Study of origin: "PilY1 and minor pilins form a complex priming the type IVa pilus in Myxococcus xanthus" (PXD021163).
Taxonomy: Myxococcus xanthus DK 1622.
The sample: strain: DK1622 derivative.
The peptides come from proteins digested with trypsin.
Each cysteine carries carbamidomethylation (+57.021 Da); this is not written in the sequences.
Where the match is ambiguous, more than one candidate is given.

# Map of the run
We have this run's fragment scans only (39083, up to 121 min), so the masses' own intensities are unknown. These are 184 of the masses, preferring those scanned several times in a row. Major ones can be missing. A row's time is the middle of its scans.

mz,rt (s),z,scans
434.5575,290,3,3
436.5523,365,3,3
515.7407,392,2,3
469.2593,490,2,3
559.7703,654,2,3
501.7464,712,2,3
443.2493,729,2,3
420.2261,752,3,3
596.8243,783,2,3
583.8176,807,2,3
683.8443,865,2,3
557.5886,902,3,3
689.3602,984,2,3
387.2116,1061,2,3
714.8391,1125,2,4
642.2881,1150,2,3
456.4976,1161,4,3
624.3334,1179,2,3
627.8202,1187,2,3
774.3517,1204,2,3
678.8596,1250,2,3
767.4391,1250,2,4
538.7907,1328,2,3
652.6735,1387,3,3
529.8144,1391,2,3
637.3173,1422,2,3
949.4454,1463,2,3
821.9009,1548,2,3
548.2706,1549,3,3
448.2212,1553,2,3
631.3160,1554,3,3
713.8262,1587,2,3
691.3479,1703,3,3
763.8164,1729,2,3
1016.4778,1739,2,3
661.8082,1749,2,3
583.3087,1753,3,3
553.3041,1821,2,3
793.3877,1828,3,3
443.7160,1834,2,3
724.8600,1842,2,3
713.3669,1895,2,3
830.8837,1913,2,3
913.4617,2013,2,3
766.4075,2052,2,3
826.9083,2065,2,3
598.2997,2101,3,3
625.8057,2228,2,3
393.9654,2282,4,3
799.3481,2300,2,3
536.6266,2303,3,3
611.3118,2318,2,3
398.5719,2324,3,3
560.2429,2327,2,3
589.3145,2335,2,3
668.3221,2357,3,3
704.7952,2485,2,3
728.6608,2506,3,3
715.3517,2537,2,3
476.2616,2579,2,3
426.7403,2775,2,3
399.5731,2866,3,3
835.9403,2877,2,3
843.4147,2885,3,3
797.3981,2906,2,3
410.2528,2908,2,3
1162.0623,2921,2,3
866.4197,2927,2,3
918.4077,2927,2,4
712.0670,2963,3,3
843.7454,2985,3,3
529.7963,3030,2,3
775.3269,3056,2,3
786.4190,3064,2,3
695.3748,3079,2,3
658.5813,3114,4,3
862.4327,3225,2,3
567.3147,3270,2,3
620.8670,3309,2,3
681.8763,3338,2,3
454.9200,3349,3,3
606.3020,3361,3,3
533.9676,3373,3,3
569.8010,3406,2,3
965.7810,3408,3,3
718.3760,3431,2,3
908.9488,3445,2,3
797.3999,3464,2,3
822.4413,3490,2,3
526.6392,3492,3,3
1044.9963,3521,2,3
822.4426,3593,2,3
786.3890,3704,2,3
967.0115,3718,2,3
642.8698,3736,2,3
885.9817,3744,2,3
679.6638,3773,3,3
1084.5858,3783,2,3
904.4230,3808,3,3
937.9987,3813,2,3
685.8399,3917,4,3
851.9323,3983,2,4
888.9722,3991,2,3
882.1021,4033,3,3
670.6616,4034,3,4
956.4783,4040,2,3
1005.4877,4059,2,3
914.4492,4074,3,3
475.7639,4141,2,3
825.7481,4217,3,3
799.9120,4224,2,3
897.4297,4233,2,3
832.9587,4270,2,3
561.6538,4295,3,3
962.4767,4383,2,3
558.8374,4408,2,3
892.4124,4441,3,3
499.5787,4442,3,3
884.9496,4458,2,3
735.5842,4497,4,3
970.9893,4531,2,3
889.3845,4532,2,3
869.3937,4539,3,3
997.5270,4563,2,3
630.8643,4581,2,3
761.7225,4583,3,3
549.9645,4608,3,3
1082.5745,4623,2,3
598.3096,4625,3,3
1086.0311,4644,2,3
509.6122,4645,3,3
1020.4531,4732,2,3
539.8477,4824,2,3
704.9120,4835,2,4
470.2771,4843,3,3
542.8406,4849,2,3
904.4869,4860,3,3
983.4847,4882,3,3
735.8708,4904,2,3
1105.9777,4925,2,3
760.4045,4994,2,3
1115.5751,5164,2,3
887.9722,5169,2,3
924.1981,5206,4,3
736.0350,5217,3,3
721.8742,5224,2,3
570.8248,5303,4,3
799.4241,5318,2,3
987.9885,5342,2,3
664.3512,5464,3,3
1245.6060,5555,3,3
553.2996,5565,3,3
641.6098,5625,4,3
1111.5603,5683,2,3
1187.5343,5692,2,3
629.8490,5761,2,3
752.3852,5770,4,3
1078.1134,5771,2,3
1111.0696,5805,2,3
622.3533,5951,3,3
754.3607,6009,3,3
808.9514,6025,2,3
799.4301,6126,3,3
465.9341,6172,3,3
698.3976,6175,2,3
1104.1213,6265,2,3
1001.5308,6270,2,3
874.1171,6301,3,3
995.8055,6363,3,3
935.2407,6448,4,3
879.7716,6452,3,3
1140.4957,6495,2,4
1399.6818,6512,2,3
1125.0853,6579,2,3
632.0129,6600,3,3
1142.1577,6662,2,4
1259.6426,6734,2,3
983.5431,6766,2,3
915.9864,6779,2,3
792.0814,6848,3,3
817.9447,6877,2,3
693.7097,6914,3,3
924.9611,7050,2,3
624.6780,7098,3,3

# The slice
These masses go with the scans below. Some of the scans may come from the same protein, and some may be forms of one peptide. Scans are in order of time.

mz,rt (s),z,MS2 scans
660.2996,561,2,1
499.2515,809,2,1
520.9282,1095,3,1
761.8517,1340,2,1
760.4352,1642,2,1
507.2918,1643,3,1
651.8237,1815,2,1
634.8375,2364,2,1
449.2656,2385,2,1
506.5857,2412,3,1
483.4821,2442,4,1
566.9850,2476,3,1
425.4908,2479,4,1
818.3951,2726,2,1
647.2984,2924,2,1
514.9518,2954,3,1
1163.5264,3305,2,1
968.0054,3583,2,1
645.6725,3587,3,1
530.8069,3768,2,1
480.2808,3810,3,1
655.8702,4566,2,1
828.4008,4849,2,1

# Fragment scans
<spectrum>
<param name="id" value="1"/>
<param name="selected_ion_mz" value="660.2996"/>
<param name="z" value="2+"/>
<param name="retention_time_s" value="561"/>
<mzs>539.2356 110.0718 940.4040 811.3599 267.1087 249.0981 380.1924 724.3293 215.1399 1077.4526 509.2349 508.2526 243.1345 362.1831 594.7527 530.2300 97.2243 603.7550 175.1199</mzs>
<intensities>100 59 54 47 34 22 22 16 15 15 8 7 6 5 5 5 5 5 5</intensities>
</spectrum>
Peptide call: LEHESSEMTTR
How sure: high
Protein: Transcription termination factor Rho (rho, Q1D0P8)
Peak labels: 175.1199 y1; 508.2526 y4; 724.3293 y6; 811.3599 y7; 940.4040 y8; 1077.4526 y9; 539.2356 y9(2+); 603.7550 y10(2+); 243.1345 b2; 380.1924 b3; 509.2349 b4; 530.2300 y9-H2O(2+); 594.7527 y10-H2O(2+); 362.1831 b3-H2O; 215.1399 a2; 249.0981 int. EH-H2O; 267.1087 int. EH; 110.0718 imm H

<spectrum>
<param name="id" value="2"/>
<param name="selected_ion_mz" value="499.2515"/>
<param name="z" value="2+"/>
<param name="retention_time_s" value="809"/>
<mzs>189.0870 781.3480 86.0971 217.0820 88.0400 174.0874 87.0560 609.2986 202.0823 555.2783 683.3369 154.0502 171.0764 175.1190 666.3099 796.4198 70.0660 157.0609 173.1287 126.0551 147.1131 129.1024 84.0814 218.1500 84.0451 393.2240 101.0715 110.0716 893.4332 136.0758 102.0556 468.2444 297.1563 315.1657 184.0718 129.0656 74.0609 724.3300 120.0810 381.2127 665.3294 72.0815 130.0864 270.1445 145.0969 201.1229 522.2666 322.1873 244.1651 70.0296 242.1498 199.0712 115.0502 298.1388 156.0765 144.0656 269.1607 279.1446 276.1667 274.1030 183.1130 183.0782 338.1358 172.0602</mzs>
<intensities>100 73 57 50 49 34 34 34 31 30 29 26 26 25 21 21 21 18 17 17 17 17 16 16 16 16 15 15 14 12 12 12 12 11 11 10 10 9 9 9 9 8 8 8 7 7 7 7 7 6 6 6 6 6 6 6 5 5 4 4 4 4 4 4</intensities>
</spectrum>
Peptide call: NSLQSSYAK
How sure: high
Protein: Acyl-CoA dehydrogenase (MXAN_5921, Q1CZW5)
Peak labels: 147.1131 y1; 218.1500 y2; 381.2127 y3; 468.2444 y4; 555.2783 y5; 683.3369 y6; 796.4198 y7; 202.0823 b2; 315.1657 b3; 129.1024 y1-H2O; 130.0864 y1-NH3; 201.1229 y2-NH3; 665.3294 y6-H2O; 666.3099 y6-NH3; 184.0718 b2-H2O; 297.1563 b3-H2O; 298.1388 b3-NH3; 87.0560 a1; 174.0874 a2; 338.1358 int. SSY; 84.0451 imm Q-NH3; 84.0814 imm K-NH3; 86.0971 imm L/I; 101.0715 imm Q; 136.0758 imm Y
Probable second peptide in the scan: SEGDSEAFR (2+), giving 175.1190 y1; 217.0820 b2; 274.1030 b3; 322.1873 y2; 393.2240 y3; 522.2666 y4; 609.2986 y5; 724.3300 y6; 781.3480 y7

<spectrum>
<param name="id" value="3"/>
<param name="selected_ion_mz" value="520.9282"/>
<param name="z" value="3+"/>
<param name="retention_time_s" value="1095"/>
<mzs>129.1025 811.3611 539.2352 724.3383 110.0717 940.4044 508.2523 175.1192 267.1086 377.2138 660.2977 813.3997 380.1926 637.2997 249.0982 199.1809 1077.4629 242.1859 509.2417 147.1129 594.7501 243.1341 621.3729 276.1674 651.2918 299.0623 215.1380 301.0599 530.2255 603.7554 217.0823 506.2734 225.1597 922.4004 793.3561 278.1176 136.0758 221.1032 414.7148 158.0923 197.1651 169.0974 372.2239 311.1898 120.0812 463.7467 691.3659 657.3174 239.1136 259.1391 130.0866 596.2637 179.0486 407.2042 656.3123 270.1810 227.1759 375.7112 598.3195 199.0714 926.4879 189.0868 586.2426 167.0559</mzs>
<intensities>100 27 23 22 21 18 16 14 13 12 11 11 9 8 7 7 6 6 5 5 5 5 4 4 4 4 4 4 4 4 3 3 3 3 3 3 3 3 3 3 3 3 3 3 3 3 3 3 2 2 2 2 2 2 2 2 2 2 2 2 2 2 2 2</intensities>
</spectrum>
Against scan 1, the neutral mass is about 241.18 Da heavier. The peaks in common include that scan's y1, y4, y7, y8, y9, y9(2+) and y10(2+). Moved by the same mass: that scan's b3 to 621.3729 (b5 here).
Peptide call: LKLEHESSEMTTR
How sure: high
Protein: Transcription termination factor Rho (rho, Q1D0P8)
Peak labels: 175.1192 y1; 276.1674 y2; 377.2138 y3; 508.2523 y4; 637.2997 y5; 811.3611 y7; 940.4044 y8; 1077.4629 y9; 539.2352 y9(2+); 603.7554 y10(2+); 660.2977 y11(2+); 242.1859 b2; 621.3729 b5; 311.1898 b5(2+); 375.7112 b6(2+); 158.0923 y1-NH3; 259.1391 y2-NH3; 793.3561 y7-H2O; 922.4004 y8-H2O; 530.2255 y9-H2O(2+); 594.7501 y10-H2O(2+); 651.2918 y11-H2O(2+); 225.1597 b2-NH3; 189.0868 int. ES-CO; 199.0714 int. ES-H2O; 215.1380 int. LE-CO; 217.0823 int. ES; 239.1136 int. EH-CO; 243.1341 int. LE; 249.0982 int. EH-H2O; 267.1086 int. EH; 380.1926 int. LEH; 110.0717 imm H

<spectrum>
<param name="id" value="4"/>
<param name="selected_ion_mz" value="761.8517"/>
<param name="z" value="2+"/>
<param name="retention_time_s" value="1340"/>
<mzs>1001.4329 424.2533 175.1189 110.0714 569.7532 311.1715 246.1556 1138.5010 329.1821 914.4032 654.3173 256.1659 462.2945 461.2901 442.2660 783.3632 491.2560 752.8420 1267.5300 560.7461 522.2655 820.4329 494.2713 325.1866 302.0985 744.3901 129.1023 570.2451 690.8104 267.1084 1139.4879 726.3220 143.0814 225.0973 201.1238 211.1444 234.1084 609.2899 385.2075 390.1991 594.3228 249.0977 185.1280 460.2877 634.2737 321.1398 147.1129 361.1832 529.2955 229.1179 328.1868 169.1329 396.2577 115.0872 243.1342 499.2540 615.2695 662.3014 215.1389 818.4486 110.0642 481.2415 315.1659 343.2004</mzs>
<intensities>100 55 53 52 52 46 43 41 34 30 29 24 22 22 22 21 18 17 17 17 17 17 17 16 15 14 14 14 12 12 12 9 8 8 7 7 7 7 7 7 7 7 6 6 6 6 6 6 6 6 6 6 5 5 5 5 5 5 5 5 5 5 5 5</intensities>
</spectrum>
Peptide call: AALEHSMEYSTQR
How sure: high
Protein: Acyl-CoA dehydrogenase (MXAN_5921, Q1CZW5)
Peak labels: 175.1189 y1; 491.2560 y4; 654.3173 y5; 783.3632 y6; 914.4032 y7; 1001.4329 y8; 1138.5010 y9; 569.7532 y9(2+); 1267.5300 y10; 634.2737 y10(2+); 690.8104 y11(2+); 726.3220 y12(2+); 143.0814 b2; 256.1659 b3; 385.2075 b4; 522.2655 b5; 609.2899 b6; 560.7461 y9-H2O(2+); 115.0872 a2; 494.2713 a5; 752.8420 precursor-H2O(2+); 185.1280 int. AL; 215.1389 int. LE-CO; 225.0973 int. HS; 243.1342 int. LE; 249.0977 int. EH-H2O; 267.1084 int. EH; 110.0714 imm H

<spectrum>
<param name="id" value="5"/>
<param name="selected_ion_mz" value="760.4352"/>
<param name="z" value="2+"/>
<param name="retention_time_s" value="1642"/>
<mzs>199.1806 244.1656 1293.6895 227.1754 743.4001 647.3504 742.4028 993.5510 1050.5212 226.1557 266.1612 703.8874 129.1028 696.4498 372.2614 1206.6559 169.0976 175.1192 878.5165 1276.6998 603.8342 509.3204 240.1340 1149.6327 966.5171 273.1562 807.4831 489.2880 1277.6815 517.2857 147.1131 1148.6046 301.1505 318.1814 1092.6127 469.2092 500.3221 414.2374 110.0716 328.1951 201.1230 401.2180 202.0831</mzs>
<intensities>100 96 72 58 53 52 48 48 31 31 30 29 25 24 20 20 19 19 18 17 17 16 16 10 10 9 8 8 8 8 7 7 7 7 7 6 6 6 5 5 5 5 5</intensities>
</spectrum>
Peptide call: ILSGGVDANALHKPK
How sure: high
Protein: Transcription termination factor Rho (rho, Q1D0P8)
Peak labels: 147.1131 y1; 244.1656 y2; 372.2614 y3; 509.3204 y4; 807.4831 y7; 878.5165 y8; 993.5510 y9; 1092.6127 y10; 1149.6327 y11; 1206.6559 y12; 603.8342 y12(2+); 1293.6895 y13; 647.3504 y13(2+); 703.8874 y14(2+); 227.1754 b2; 1148.6046 b12; 1276.6998 b13; 129.1028 y1-H2O; 226.1557 y2-H2O; 199.1806 a2; 201.1230 int. LS; 202.0831 int. SGG; 266.1612 int. HK; 301.1505 int. SGGV; 110.0716 imm H

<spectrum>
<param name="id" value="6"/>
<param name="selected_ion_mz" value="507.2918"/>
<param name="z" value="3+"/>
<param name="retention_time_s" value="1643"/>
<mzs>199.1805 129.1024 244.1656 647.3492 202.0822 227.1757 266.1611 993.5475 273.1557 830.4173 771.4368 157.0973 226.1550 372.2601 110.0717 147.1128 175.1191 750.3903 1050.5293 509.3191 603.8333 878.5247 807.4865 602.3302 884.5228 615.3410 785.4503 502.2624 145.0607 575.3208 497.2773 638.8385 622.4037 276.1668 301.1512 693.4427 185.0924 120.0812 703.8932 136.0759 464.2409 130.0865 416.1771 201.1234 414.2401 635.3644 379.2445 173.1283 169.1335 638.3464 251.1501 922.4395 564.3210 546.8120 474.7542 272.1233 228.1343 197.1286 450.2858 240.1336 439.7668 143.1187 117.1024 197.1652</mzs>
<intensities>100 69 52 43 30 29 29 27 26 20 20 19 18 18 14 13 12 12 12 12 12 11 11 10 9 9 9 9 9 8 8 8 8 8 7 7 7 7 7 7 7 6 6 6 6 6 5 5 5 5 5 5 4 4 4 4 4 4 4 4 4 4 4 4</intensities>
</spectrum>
The same neutral mass as scan 5, in a different charge state and at about the same time. The peaks in common include that scan's y3, y4, y7, y8, y9, y12(2+), y13(2+) and y14(2+).
Peptide call: ILSGGVDANALHKPK
How sure: high
Protein: Transcription termination factor Rho (rho, Q1D0P8)
Peak labels: 147.1128 y1; 244.1656 y2; 372.2601 y3; 509.3191 y4; 622.4037 y5; 693.4427 y6; 807.4865 y7; 878.5247 y8; 439.7668 y8(2+); 993.5475 y9; 497.2773 y9(2+); 546.8120 y10(2+); 575.3208 y11(2+); 603.8333 y12(2+); 647.3492 y13(2+); 703.8932 y14(2+); 227.1757 b2; 129.1024 y1-H2O; 130.0865 y1-NH3; 226.1550 y2-H2O; 638.3464 y13-H2O(2+); 638.8385 y13-NH3(2+); 199.1805 a2; 145.0607 int. SG; 157.0973 int. GV; 173.1283 int. LS-CO; 201.1234 int. LS; 202.0822 int. SGG; 251.1501 int. LH; 266.1611 int. HK; 272.1233 int. GVD; 301.1512 int. SGGV; 379.2445 int. LHK; 450.2858 int. ALHK; 110.0717 imm H

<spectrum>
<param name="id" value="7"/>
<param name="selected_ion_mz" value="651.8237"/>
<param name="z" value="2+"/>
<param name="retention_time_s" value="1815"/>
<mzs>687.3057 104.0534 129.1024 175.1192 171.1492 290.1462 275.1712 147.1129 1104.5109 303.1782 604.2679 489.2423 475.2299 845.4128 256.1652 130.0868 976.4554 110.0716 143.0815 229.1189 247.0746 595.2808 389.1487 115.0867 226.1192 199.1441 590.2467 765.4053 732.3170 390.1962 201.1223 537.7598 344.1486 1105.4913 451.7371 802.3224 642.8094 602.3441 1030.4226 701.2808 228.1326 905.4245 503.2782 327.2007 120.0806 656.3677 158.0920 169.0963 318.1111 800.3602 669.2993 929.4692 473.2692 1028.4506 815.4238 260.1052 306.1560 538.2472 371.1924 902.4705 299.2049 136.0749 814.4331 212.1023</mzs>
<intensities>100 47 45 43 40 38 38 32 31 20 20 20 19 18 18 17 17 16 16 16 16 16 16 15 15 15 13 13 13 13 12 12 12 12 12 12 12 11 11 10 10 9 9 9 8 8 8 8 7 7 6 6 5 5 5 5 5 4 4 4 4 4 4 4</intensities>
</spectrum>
Peptide call: LDGDHYVLN(deam)GAK
How sure: high
Protein: Acyl-CoA dehydrogenase (MXAN_5921, Q1CZW5)
Peak labels: 147.1129 y1; 275.1712 y3; 390.1962 y4; 503.2782 y5; 602.3441 y6; 765.4053 y7; 902.4705 y8; 451.7371 y8(2+); 537.7598 y10(2+); 595.2808 y11(2+); 229.1189 b2; 701.2808 b6; 800.3602 b7; 1028.4506 b9; 129.1024 y1-H2O; 130.0868 y1-NH3; 201.1223 a2; 642.8094 precursor-H2O(2+); 110.0716 imm H; 136.0749 imm Y

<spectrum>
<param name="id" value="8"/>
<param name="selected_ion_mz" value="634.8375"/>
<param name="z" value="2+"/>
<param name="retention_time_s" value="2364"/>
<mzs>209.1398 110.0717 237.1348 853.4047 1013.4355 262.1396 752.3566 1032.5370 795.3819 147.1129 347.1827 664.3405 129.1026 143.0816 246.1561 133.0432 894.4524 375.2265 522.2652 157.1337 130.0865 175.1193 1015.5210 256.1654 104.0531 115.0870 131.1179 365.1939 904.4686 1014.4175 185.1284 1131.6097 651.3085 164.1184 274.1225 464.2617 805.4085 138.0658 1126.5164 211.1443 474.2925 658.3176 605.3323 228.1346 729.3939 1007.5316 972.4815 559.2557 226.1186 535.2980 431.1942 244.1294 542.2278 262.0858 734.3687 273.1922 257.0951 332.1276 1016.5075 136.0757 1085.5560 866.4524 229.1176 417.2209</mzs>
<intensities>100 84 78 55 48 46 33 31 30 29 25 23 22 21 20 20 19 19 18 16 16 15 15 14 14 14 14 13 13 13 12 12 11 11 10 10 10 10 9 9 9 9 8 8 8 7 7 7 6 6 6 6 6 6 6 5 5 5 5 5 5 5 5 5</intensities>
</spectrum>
Peptide call: HVQVAEMVIDK
How sure: high
Protein: Transcription termination factor Rho (rho, Q1D0P8)
Peak labels: 147.1129 y1; 262.1396 y2; 375.2265 y3; 474.2925 y4; 605.3323 y5; 734.3687 y6; 805.4085 y7; 1032.5370 y9; 1131.6097 y10; 237.1348 b2; 365.1939 b3; 464.2617 b4; 535.2980 b5; 664.3405 b6; 795.3819 b7; 894.4524 b8; 1007.5316 b9; 129.1026 y1-H2O; 130.0865 y1-NH3; 244.1294 y2-H2O; 1015.5210 y9-NH3; 347.1827 b3-H2O; 209.1398 a2; 866.4524 a8; 228.1346 int. VQ; 229.1176 int. ID; 332.1276 int. AEM; 431.1942 int. VAEM; 104.0531 imm M; 110.0717 imm H
Probable second peptide in the scan: AALCTTEFEAR (2+), giving 143.0816 b2; 175.1193 y1; 246.1561 y2; 256.1654 b3; 522.2652 y4; 651.3085 y5; 752.3566 y6; 853.4047 y7; 1013.4355 y8; 1126.5164 y9

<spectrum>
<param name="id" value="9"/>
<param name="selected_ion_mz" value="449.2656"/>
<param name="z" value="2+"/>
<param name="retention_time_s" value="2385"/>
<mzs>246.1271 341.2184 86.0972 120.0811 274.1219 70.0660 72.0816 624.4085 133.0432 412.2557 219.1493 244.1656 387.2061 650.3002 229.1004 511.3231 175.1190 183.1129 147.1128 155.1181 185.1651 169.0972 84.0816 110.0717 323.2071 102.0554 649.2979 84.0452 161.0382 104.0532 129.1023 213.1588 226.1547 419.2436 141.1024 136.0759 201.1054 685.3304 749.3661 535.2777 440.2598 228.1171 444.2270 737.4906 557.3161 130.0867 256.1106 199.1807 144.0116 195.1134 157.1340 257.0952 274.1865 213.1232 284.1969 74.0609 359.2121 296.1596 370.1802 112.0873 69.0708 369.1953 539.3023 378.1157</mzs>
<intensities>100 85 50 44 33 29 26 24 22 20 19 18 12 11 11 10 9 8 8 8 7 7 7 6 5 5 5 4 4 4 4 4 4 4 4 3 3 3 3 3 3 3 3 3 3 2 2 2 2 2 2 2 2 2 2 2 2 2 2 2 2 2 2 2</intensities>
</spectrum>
Peptide call: CLIVAPPK
How sure: high
Protein: Transcription termination factor Rho (rho, Q1D0P8)
Peak labels: 147.1128 y1; 244.1656 y2; 341.2184 y3; 412.2557 y4; 511.3231 y5; 624.4085 y6; 737.4906 y7; 274.1219 b2; 387.2061 b3; 557.3161 b5; 129.1023 y1-H2O; 130.0867 y1-NH3; 226.1547 y2-H2O; 323.2071 y3-H2O; 256.1106 b2-H2O; 369.1953 b3-H2O; 539.3023 b5-H2O; 133.0432 a1; 246.1271 a2; 359.2121 a3; 440.2598 precursor-H2O(2+); 141.1024 int. AP-CO; 169.0972 int. AP; 185.1651 int. IV-CO; 195.1134 int. PP; 213.1588 int. IV; 284.1969 int. IVA; 70.0660 imm P; 72.0816 imm V; 84.0816 imm K-NH3; 86.0972 imm L/I

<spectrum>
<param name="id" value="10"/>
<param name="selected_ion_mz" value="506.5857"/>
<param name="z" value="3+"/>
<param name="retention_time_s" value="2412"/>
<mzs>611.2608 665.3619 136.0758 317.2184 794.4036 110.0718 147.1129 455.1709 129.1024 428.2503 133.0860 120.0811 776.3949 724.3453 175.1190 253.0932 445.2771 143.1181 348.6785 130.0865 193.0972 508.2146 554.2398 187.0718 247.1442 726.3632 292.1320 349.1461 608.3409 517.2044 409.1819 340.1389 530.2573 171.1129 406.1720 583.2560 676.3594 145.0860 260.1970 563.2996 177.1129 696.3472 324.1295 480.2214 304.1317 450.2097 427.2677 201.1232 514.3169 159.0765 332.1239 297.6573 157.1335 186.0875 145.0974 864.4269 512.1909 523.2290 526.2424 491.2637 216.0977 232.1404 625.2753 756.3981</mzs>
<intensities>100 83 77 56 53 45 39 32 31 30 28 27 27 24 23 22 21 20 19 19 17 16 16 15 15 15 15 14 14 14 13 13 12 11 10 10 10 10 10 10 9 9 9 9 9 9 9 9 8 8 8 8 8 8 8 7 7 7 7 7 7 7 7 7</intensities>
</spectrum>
Peptide call: MAHDVGIEGYQGLK
How sure: high
Protein: Transcription termination factor Rho (rho, Q1D0P8)
Peak labels: 147.1129 y1; 260.1970 y2; 317.2184 y3; 445.2771 y4; 608.3409 y5; 665.3619 y6; 794.4036 y7; 455.1709 b4; 554.2398 b5; 611.2608 b6; 724.3453 b7; 129.1024 y1-H2O; 130.0865 y1-NH3; 427.2677 y4-H2O; 428.2503 y4-NH3; 776.3949 y7-H2O; 526.2424 a5; 696.3472 a7; 143.1181 int. GI-CO; 159.0765 int. EG-CO; 171.1129 int. GI; 186.0875 int. QG; 187.0718 int. EG; 253.0932 int. HD; 292.1320 int. YQ; 324.1295 int. AHD; 406.1720 int. GYQG; 409.1819 int. HDVG; 110.0718 imm H; 136.0758 imm Y

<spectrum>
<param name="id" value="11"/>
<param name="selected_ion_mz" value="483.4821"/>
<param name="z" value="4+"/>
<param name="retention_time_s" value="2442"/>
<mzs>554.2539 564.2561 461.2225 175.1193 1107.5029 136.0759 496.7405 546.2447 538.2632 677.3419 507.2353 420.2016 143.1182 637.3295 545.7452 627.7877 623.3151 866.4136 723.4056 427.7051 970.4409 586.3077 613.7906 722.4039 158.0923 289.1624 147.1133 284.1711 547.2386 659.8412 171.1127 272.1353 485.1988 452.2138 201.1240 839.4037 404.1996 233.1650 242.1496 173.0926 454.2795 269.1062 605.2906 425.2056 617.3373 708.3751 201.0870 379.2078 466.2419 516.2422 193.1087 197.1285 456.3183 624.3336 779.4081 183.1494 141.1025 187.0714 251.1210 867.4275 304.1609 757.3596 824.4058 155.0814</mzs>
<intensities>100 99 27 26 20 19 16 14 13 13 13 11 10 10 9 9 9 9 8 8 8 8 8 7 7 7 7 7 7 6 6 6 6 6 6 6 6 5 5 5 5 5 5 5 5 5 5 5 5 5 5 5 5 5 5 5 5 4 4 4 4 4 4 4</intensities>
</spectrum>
Peptide call: HMRPTPSNADFLGSMNR
How sure: high
Protein: Transcription termination factor Rho (rho, Q1D0P8)
Peak labels: 175.1193 y1; 289.1624 y2; 420.2016 y3; 507.2353 y4; 564.2561 y5; 677.3419 y6; 824.4058 y7; 269.1062 b2; 425.2056 b3; 623.3151 b5; 404.1996 b7(2+); 461.2225 b8(2+); 496.7405 b9(2+); 1107.5029 b10; 554.2539 b10(2+); 627.7877 b11(2+); 158.0923 y1-NH3; 272.1353 y2-NH3; 546.2447 y5-H2O; 605.2906 b5-H2O; 452.2138 b8-H2O(2+); 545.7452 b10-NH3(2+); 143.1182 int. LG-CO; 171.1127 int. LG; 187.0714 int. AD; 485.1988 int. PSNAD

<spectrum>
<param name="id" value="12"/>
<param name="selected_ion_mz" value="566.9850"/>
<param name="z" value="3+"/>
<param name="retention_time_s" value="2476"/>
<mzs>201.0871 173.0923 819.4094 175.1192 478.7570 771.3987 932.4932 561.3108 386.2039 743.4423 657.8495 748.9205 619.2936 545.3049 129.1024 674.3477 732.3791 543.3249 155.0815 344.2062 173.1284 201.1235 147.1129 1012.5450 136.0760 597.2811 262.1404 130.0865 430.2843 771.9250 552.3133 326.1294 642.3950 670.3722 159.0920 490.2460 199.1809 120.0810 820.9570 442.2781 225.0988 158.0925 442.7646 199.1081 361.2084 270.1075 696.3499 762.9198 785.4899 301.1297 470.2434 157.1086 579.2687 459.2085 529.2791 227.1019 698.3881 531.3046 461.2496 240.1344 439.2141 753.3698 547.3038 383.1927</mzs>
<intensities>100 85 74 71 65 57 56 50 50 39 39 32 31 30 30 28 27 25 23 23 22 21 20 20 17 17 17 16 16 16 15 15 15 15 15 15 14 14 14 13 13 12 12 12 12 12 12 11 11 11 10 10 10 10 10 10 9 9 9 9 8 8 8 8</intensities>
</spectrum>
Peptide call: RFNLRPGDTVTGPIR
How sure: high
Protein: Transcription termination factor Rho (rho, Q1D0P8)
Peak labels: 175.1192 y1; 442.2781 y4; 543.3249 y5; 642.3950 y6; 743.4423 y7; 1012.5450 y10; 698.3881 y13(2+); 771.9250 y14(2+); 531.3046 b4; 344.2062 b5(2+); 478.7570 b8(2+); 529.2791 b9(2+); 657.8495 b12(2+); 762.9198 b14(2+); 157.1086 y1-H2O; 158.0925 y1-NH3; 470.2434 b8-NH3(2+); 561.3108 precursor-NH3(3+); 270.1075 int. PGD; 120.0810 imm F
Probable second peptide in the scan: MGHLSAVGSSPEDALAR (3+), giving 326.1294 b3; 439.2141 b4; 545.3049 y5; 597.2811 b6; 674.3477 y6; 696.3499 b7; 753.3698 b8; 771.3987 y7

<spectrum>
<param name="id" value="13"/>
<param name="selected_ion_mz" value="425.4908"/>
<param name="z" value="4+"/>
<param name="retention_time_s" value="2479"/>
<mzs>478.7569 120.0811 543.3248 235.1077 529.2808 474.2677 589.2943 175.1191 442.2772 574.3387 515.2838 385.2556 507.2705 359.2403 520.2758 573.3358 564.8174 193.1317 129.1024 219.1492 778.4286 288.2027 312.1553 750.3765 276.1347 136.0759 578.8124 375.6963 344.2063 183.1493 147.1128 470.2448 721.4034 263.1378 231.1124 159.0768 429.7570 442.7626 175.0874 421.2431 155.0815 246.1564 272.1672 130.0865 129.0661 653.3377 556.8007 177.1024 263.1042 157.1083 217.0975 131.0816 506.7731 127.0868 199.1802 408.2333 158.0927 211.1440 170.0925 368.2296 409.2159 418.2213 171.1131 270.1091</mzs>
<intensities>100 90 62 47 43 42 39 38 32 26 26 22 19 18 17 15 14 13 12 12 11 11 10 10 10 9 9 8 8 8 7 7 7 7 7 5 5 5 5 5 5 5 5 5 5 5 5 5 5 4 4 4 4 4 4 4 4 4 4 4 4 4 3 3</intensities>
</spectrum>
Same neutral mass as scan 12, in a different charge state and at about the same time. The peaks in common include that scan's b5(2+), b8(2+), b9(2+), y1, y4 and y5.
Peptide call: RFNLRPGDTVTGPIR
How sure: high
Protein: Transcription termination factor Rho (rho, Q1D0P8)
Peak labels: 175.1191 y1; 288.2027 y2; 385.2556 y3; 193.1317 y3(2+); 442.2772 y4; 543.3248 y5; 272.1672 y5(2+); 506.7731 y10(2+); 418.2213 b3; 344.2063 b5(2+); 421.2431 b7(2+); 478.7569 b8(2+); 529.2808 b9(2+); 578.8124 b10(2+); 157.1083 y1-H2O; 158.0927 y1-NH3; 368.2296 y3-NH3; 470.2448 b8-NH3(2+); 520.2758 b9-H2O(2+); 127.0868 int. PG-CO; 131.0816 int. TG-CO; 155.0815 int. PG; 159.0768 int. TG; 183.1493 int. PI-CO; 211.1440 int. PI; 270.1091 int. PGD; 120.0811 imm F
Probable second peptide in the scan: AGFVDIAR (2+), giving 129.0661 b2; 246.1564 y2; 276.1347 b3; 359.2403 y3; 474.2677 y4; 573.3358 y5

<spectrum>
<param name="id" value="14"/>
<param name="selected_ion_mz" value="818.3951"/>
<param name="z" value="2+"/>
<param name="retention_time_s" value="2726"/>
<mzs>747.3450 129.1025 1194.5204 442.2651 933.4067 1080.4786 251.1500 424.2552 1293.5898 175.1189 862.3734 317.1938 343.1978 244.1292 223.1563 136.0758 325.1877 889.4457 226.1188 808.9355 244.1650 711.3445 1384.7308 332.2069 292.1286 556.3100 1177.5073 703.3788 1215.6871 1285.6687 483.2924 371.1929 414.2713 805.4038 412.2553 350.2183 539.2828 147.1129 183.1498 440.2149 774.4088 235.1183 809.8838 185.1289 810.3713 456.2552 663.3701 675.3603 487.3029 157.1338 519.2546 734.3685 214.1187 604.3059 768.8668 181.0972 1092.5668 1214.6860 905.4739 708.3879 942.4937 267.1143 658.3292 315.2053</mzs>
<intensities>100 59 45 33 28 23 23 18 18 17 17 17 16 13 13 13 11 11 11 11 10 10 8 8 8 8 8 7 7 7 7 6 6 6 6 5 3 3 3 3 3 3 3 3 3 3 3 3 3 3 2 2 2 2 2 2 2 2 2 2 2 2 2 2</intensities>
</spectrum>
Peptide call: VDKVNFADPMSDAAR
How sure: high
Protein: Transcription termination factor Rho (rho, Q1D0P8)
Peak labels: 175.1189 y1; 317.1938 y3; 519.2546 y5; 747.3450 y7; 862.3734 y8; 933.4067 y9; 1080.4786 y10; 1194.5204 y11; 1293.5898 y12; 711.3445 y13(2+); 768.8668 y14(2+); 343.1978 b3; 442.2651 b4; 556.3100 b5; 703.3788 b6; 774.4088 b7; 889.4457 b8; 325.1877 b3-H2O; 424.2552 b4-H2O; 539.2828 b5-NH3; 315.2053 a3; 414.2713 a4; 809.8838 precursor-NH3(2+); 214.1187 int. VN; 244.1292 int. DK

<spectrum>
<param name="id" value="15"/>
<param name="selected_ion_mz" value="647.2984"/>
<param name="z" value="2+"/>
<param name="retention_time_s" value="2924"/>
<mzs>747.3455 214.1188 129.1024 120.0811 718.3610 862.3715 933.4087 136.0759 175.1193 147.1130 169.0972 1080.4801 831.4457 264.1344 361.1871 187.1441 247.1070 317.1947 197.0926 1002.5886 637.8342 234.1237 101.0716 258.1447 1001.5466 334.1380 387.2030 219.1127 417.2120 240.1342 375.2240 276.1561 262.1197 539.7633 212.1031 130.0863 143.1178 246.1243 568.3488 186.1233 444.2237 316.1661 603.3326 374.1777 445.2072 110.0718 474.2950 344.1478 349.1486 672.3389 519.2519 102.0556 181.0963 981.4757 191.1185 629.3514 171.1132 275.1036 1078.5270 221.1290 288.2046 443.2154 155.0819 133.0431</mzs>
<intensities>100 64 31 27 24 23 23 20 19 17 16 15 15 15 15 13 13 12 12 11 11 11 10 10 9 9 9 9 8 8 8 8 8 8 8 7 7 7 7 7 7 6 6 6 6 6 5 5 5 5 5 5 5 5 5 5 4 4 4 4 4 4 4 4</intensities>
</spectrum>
Against scan 14, this peptide measures about 342.19 Da lighter. The peaks in common include that scan's y1, y3, y5, y7, y9 and y10. Shifted by that mass: that scan's b5 to 214.1188 (b2 here), b6 to 361.1871 (b3 here).
Peptide call: VNFADPMSDAAR
How sure: high
Protein: Transcription termination factor Rho (rho, Q1D0P8)
Peak labels: 175.1193 y1; 317.1947 y3; 519.2519 y5; 747.3455 y7; 374.1777 y7(2+); 933.4087 y9; 1080.4801 y10; 214.1188 b2; 361.1871 b3; 862.3715 b8; 197.0926 b2-NH3; 186.1233 a2; 191.1185 int. FA-CO; 219.1127 int. FA; 234.1237 int. NF-CO; 262.1197 int. NF; 334.1380 int. FAD; 120.0811 imm F

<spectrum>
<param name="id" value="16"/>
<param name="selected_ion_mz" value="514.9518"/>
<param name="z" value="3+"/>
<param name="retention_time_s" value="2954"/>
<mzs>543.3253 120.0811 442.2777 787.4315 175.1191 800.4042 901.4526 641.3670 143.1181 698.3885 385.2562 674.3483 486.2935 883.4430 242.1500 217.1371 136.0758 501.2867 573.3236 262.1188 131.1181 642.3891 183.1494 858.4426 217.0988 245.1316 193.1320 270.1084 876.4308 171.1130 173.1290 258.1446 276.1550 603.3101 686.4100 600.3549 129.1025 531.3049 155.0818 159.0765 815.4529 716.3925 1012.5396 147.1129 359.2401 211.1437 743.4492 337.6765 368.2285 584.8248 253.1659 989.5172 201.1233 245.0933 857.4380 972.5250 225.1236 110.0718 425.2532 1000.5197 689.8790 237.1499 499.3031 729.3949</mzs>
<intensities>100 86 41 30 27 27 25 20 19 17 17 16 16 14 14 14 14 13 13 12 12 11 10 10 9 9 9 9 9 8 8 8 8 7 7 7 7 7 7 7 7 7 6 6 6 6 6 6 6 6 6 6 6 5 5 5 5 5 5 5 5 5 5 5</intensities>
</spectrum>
Relative to scan 12, this peptide measures about 156.10 Da lighter. The peaks in common include scan 12's y1, y4, y5, y6, y10 and y13(2+).
Peptide call: FNLRPGDTVTGPIR
How sure: high
Protein: Transcription termination factor Rho (rho, Q1D0P8)
Peak labels: 175.1191 y1; 385.2562 y3; 193.1320 y3(2+); 442.2777 y4; 543.3253 y5; 642.3891 y6; 1012.5396 y10; 584.8248 y11(2+); 641.3670 y12(2+); 698.3885 y13(2+); 262.1188 b2; 531.3049 b4; 800.4042 b7; 901.4526 b8; 1000.5197 b9; 368.2285 y3-NH3; 425.2532 y4-NH3; 689.8790 y13-NH3(2+); 245.0933 b2-NH3; 883.4430 b8-H2O; 972.5250 a9; 155.0818 int. PG; 159.0765 int. TG; 173.1290 int. TV-CO; 183.1494 int. PI-CO; 201.1233 int. TV; 211.1437 int. PI; 258.1446 int. VTG; 270.1084 int. PGD; 120.0811 imm F

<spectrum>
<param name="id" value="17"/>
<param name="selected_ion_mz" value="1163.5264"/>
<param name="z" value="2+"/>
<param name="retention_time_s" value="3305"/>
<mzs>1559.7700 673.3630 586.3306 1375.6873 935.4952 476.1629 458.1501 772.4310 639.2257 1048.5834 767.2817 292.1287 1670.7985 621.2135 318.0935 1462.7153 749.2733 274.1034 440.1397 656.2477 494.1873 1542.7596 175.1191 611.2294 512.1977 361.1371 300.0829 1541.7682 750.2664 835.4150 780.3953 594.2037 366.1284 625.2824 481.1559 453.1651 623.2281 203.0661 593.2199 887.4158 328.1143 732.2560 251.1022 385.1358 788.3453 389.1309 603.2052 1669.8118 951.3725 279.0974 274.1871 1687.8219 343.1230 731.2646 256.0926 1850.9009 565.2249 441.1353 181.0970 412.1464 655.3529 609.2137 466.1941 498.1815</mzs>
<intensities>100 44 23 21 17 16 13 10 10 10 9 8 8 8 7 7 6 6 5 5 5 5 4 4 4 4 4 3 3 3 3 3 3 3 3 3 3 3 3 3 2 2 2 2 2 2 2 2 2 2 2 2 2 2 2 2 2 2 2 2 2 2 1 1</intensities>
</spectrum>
Peptide call: SADSDYQPSPDDIYVSPSQVR
How sure: high
Protein: Transcription termination factor Rho (rho, Q1D0P8)
Peak labels: 175.1191 y1; 274.1871 y2; 586.3306 y5; 673.3630 y6; 772.4310 y7; 935.4952 y8; 1048.5834 y9; 1375.6873 y12; 1462.7153 y13; 1559.7700 y14; 780.3953 y14(2+); 1687.8219 y15; 1850.9009 y16; 274.1034 b3; 361.1371 b4; 476.1629 b5; 639.2257 b6; 767.2817 b7; 951.3725 b9; 655.3529 y6-H2O; 1541.7682 y14-H2O; 1669.8118 y15-H2O; 1670.7985 y15-NH3; 835.4150 y15-H2O(2+); 256.0926 b3-H2O; 343.1230 b4-H2O; 458.1501 b5-H2O; 621.2135 b6-H2O; 749.2733 b7-H2O; 611.2294 a6; 203.0661 int. DS; 251.1022 int. DY-CO; 279.0974 int. DY; 292.1287 int. YQ; 300.0829 int. DSD-H2O; 318.0935 int. DSD; 328.1143 int. PDD; 366.1284 int. SDY; 389.1309 int. ADSD; 481.1559 int. DSDY; 494.1873 int. SDYQ; 512.1977 int. PSPDD; 625.2824 int. PSPDDI; 1542.7596 y14-H2O 13C

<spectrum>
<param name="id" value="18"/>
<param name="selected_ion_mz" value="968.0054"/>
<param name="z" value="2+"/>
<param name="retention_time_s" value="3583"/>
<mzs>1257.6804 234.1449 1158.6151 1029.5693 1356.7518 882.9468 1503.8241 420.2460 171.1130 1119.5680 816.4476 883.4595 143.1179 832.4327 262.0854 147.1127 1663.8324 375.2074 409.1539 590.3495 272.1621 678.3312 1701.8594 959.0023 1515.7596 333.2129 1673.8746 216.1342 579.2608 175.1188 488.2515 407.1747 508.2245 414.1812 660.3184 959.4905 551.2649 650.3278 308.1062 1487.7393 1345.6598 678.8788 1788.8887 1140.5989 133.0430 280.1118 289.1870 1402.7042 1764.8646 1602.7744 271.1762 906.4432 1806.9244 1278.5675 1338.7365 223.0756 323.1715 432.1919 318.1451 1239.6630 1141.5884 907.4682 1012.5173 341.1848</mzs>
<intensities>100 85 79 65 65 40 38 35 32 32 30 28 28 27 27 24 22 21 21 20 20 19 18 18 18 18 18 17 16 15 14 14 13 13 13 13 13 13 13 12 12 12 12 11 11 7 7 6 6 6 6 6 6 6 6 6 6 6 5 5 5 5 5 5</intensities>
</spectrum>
Peptide call: GITCFVVEGRPEGLSVSK
How sure: high
Protein: Acyl-CoA dehydrogenase (MXAN_5921, Q1CZW5)
Peak labels: 147.1127 y1; 234.1449 y2; 333.2129 y3; 420.2460 y4; 590.3495 y6; 816.4476 y8; 1029.5693 y10; 1158.6151 y11; 1257.6804 y12; 1356.7518 y13; 678.8788 y13(2+); 1503.8241 y14; 1663.8324 y15; 832.4327 y15(2+); 882.9468 y16(2+); 171.1130 b2; 272.1621 b3; 432.1919 b4; 579.2608 b5; 678.3312 b6; 906.4432 b8; 1119.5680 b10; 1345.6598 b12; 1402.7042 b13; 1515.7596 b14; 1602.7744 b15; 1701.8594 b16; 1788.8887 b17; 216.1342 y2-H2O; 1140.5989 y11-H2O; 1141.5884 y11-NH3; 1239.6630 y12-H2O; 1338.7365 y13-H2O; 414.1812 b4-H2O; 660.3184 b6-H2O; 143.1179 a2; 551.2649 a5; 1673.8746 a16; 959.0023 precursor-H2O(2+); 959.4905 precursor-NH3(2+); 262.0854 int. TC; 280.1118 int. CF-CO; 308.1062 int. CF; 407.1747 int. CFV; 409.1539 int. TCF; 508.2245 int. TCFV; 133.0430 imm C(cam)

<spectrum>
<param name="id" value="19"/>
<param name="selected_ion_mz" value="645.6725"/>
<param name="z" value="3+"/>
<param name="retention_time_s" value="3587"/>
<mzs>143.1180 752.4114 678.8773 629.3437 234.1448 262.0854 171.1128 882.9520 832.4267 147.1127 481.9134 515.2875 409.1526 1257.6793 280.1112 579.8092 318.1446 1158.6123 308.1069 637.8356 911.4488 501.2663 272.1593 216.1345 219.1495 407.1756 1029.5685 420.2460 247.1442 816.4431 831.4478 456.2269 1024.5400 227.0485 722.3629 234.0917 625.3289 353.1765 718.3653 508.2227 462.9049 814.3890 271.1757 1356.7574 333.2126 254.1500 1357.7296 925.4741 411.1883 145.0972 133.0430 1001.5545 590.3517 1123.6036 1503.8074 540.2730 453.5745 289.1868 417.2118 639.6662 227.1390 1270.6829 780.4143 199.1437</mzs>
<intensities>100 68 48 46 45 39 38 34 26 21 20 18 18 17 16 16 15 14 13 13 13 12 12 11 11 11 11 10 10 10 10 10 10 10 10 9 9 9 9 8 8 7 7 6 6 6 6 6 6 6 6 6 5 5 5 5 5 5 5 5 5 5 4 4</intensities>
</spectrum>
The same neutral mass as scan 18, at another charge and at about the same time. The peaks in common include scan 18's y10, y11, y12, y13, y13(2+), y14, y15(2+) and y16(2+).
Peptide call: GITCFVVEGRPEGLSVSK
How sure: high
Protein: Acyl-CoA dehydrogenase (MXAN_5921, Q1CZW5)
Peak labels: 147.1127 y1; 234.1448 y2; 333.2126 y3; 420.2460 y4; 590.3517 y6; 816.4431 y8; 1029.5685 y10; 515.2875 y10(2+); 1158.6123 y11; 579.8092 y11(2+); 1257.6793 y12; 629.3437 y12(2+); 1356.7574 y13; 678.8773 y13(2+); 1503.8074 y14; 752.4114 y14(2+); 832.4267 y15(2+); 882.9520 y16(2+); 171.1128 b2; 272.1593 b3; 216.1345 y2-H2O; 254.1500 b3-H2O; 143.1180 a2; 639.6662 precursor-H2O(3+); 199.1437 int. VV; 219.1495 int. FV-CO; 234.0917 int. TC-CO; 247.1442 int. FV; 262.0854 int. TC; 280.1112 int. CF-CO; 308.1069 int. CF; 407.1756 int. CFV; 409.1526 int. TCF; 508.2227 int. TCFV; 133.0430 imm C(cam)

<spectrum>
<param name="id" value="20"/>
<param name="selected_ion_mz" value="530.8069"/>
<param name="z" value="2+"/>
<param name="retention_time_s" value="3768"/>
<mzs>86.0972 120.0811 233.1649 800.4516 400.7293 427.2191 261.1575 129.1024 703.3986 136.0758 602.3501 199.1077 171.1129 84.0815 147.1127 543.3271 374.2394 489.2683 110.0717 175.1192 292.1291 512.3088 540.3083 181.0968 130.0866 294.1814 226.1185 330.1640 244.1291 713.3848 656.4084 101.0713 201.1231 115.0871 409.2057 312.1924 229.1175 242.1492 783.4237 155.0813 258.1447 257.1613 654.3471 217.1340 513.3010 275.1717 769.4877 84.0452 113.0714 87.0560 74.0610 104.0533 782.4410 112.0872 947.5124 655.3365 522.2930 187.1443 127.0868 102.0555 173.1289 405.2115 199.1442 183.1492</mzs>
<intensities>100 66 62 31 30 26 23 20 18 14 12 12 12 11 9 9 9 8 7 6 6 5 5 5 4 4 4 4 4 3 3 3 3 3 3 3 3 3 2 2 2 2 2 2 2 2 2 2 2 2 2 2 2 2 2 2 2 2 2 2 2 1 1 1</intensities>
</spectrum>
Peptide call: IFPTLDINK
How sure: high
Protein: Transcription termination factor Rho (rho, Q1D0P8)
Peak labels: 147.1127 y1; 374.2394 y3; 489.2683 y4; 602.3501 y5; 703.3986 y6; 400.7293 y7(2+); 947.5124 y8; 261.1575 b2; 800.4516 b7; 129.1024 y1-H2O; 130.0866 y1-NH3; 244.1291 y2-NH3; 783.4237 y7-NH3; 782.4410 b7-H2O; 233.1649 a2; 522.2930 precursor-NH3(2+); 171.1129 int. PT-CO; 181.0968 int. PT-H2O; 199.1077 int. PT; 201.1231 int. LD-CO; 229.1175 int. LD; 294.1814 int. PTL-H2O; 312.1924 int. PTL; 330.1640 int. TLD; 427.2191 int. PTLD; 654.3471 int. PTLDIN; 74.0610 imm T; 84.0815 imm K-NH3; 86.0972 imm L/I; 87.0560 imm N; 120.0811 imm F

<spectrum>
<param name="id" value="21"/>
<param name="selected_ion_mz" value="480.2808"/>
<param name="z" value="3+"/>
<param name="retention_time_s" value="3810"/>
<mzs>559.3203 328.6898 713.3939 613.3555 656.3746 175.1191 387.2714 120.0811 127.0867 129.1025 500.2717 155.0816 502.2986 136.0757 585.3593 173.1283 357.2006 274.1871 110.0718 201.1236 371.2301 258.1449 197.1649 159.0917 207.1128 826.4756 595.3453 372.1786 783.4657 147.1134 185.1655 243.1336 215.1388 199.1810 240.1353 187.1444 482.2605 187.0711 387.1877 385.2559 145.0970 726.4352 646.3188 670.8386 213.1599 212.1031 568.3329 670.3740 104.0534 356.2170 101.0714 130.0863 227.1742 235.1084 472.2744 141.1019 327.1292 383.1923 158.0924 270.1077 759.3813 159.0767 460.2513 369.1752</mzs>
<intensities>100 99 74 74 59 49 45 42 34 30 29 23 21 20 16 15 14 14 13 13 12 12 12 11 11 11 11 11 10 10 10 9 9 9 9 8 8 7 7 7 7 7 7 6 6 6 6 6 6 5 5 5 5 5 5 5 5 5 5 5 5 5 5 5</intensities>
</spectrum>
Peptide call: KEELLLGPGDLVR
How sure: high
Protein: Transcription termination factor Rho (rho, Q1D0P8)
Peak labels: 175.1191 y1; 274.1871 y2; 387.2714 y3; 502.2986 y4; 559.3203 y5; 656.3746 y6; 328.6898 y6(2+); 713.3939 y7; 357.2006 y7(2+); 826.4756 y8; 258.1449 b2; 387.1877 b3; 500.2717 b4; 613.3555 b5; 726.4352 b6; 783.4657 b7; 158.0924 y1-NH3; 240.1353 b2-H2O; 369.1752 b3-H2O; 482.2605 b4-H2O; 595.3453 b5-H2O; 472.2744 a4; 585.3593 a5; 127.0867 int. GP-CO; 155.0816 int. GP; 185.1655 int. LV-CO; 199.1810 int. LL-CO; 212.1031 int. GPG; 213.1599 int. LV; 215.1388 int. EL-CO; 227.1742 int. LL; 243.1336 int. EL; 270.1077 int. PGD; 327.1292 int. GPGD; 356.2170 int. ELL; 372.1786 int. EEL; 383.1923 int. PGDL

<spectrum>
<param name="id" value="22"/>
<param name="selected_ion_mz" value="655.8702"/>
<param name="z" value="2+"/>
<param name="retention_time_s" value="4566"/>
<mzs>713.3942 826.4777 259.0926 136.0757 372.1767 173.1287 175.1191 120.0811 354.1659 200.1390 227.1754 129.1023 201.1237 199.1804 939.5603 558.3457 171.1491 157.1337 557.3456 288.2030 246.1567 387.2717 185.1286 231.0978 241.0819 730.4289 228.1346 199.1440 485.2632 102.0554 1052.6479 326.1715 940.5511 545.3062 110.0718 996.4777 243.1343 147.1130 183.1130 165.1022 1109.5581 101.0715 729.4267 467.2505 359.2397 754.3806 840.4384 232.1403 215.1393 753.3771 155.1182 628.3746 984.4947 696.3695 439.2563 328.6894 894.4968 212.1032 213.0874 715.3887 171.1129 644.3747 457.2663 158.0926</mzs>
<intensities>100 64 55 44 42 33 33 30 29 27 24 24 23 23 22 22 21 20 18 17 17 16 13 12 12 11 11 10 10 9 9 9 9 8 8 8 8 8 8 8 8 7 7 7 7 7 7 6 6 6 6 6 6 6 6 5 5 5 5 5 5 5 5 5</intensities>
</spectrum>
Relative to scan 21, the neutral mass is about 128.09 Da lighter. Shared peaks include that scan's y1, y3, y6(2+), y7 and y8. Shifted by that mass: that scan's b3 to 259.0926 (b2 here), b4 to 372.1767 (b3 here), b5 to 485.2632 (b4 here).
Peptide call: EELLLGPGDLVR
How sure: high
Protein: Transcription termination factor Rho (rho, Q1D0P8)
Peak labels: 175.1191 y1; 387.2717 y3; 328.6894 y6(2+); 713.3942 y7; 826.4777 y8; 939.5603 y9; 1052.6479 y10; 259.0926 b2; 372.1767 b3; 485.2632 b4; 158.0926 y1-NH3; 696.3695 y7-NH3; 241.0819 b2-H2O; 354.1659 b3-H2O; 467.2505 b4-H2O; 102.0554 a1; 231.0978 a2; 457.2663 a4; 171.1129 int. LG; 199.1804 int. LL-CO; 212.1032 int. GPG; 215.1393 int. EL-CO; 227.1754 int. LL; 243.1343 int. EL

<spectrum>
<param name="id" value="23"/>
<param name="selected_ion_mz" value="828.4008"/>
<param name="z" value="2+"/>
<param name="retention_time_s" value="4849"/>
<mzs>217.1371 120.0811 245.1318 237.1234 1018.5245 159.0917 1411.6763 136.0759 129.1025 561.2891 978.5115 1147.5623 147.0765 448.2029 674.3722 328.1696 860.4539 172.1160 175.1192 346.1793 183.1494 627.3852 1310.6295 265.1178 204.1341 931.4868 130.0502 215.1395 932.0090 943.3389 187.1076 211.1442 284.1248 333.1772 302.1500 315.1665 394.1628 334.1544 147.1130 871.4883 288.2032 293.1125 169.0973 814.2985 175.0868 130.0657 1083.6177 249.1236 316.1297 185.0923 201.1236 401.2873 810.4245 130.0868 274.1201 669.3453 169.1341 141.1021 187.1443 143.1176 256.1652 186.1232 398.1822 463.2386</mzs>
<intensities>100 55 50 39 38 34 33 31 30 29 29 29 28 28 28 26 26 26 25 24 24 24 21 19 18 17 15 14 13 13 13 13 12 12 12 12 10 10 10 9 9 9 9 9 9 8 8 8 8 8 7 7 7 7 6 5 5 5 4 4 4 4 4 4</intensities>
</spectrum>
Peptide call: MLTYESAWLLDEGK
How sure: high
Protein: Acyl-CoA dehydrogenase (MXAN_5921, Q1CZW5)
Peak labels: 147.1130 y1; 204.1341 y2; 333.1772 y3; 448.2029 y4; 561.2891 y5; 674.3722 y6; 860.4539 y7; 931.4868 y8; 1018.5245 y9; 1147.5623 y10; 1310.6295 y11; 1411.6763 y12; 245.1318 b2; 346.1793 b3; 129.1025 y1-H2O; 130.0868 y1-NH3; 186.1232 y2-H2O; 187.1076 y2-NH3; 315.1665 y3-H2O; 328.1696 b3-H2O; 217.1371 a2; 187.1443 int. LT-CO; 215.1395 int. LT; 237.1234 int. TY-CO; 265.1178 int. TY; 293.1125 int. YE; 394.1628 int. TYE; 136.0759 imm Y; 159.0917 imm W

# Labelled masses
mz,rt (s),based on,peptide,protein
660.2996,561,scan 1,LEHESSEMTTR,rho
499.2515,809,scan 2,NSLQSSYAK,Acyl-CoA dehydrogenase (Q1CZW5)
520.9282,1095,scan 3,LKLEHESSEMTTR,rho
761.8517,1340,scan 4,AALEHSMEYSTQR,Acyl-CoA dehydrogenase (Q1CZW5)
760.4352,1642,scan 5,ILSGGVDANALHKPK,rho
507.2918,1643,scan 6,ILSGGVDANALHKPK,rho
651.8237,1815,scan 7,LDGDHYVLN(deam)GAK,Acyl-CoA dehydrogenase (Q1CZW5)
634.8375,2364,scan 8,HVQVAEMVIDK,rho
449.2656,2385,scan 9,CLIVAPPK,rho
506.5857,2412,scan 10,MAHDVGIEGYQGLK,rho
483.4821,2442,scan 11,HMRPTPSNADFLGSMNR,rho
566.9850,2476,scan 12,RFNLRPGDTVTGPIR,rho
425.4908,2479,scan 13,RFNLRPGDTVTGPIR,rho
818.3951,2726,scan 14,VDKVNFADPMSDAAR,rho
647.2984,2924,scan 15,VNFADPMSDAAR,rho
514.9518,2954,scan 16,FNLRPGDTVTGPIR,rho
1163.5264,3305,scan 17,SADSDYQPSPDDIYVSPSQVR,rho
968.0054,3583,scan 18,GITCFVVEGRPEGLSVSK,Acyl-CoA dehydrogenase (Q1CZW5)
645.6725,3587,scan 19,GITCFVVEGRPEGLSVSK,Acyl-CoA dehydrogenase (Q1CZW5)
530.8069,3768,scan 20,IFPTLDINK,rho
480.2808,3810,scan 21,KEELLLGPGDLVR,rho
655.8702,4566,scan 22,EELLLGPGDLVR,rho
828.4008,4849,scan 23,MLTYESAWLLDEGK,Acyl-CoA dehydrogenase (Q1CZW5)

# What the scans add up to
- Scans 1, 3, 5, 6, 8, 9, 10, 11, 12, 13, 14, 15, 16, 17, 20, 21 and 22: 15 peptides of Transcription termination factor Rho (rho, Q1D0P8). These scans cover residues 20-33, 70-105, 119-133, 150-162, 176-183, 241-251, 286-300, 356-364, 369-381 and 404-420 of its 420 residues.
- Scans 2, 4, 7, 18, 19 and 23: 5 peptides of Acyl-CoA dehydrogenase (MXAN_5921, Q1CZW5). These scans cover residues 159-170, 196-213, 272-284, 313-326 and 328-336 of its 395 residues.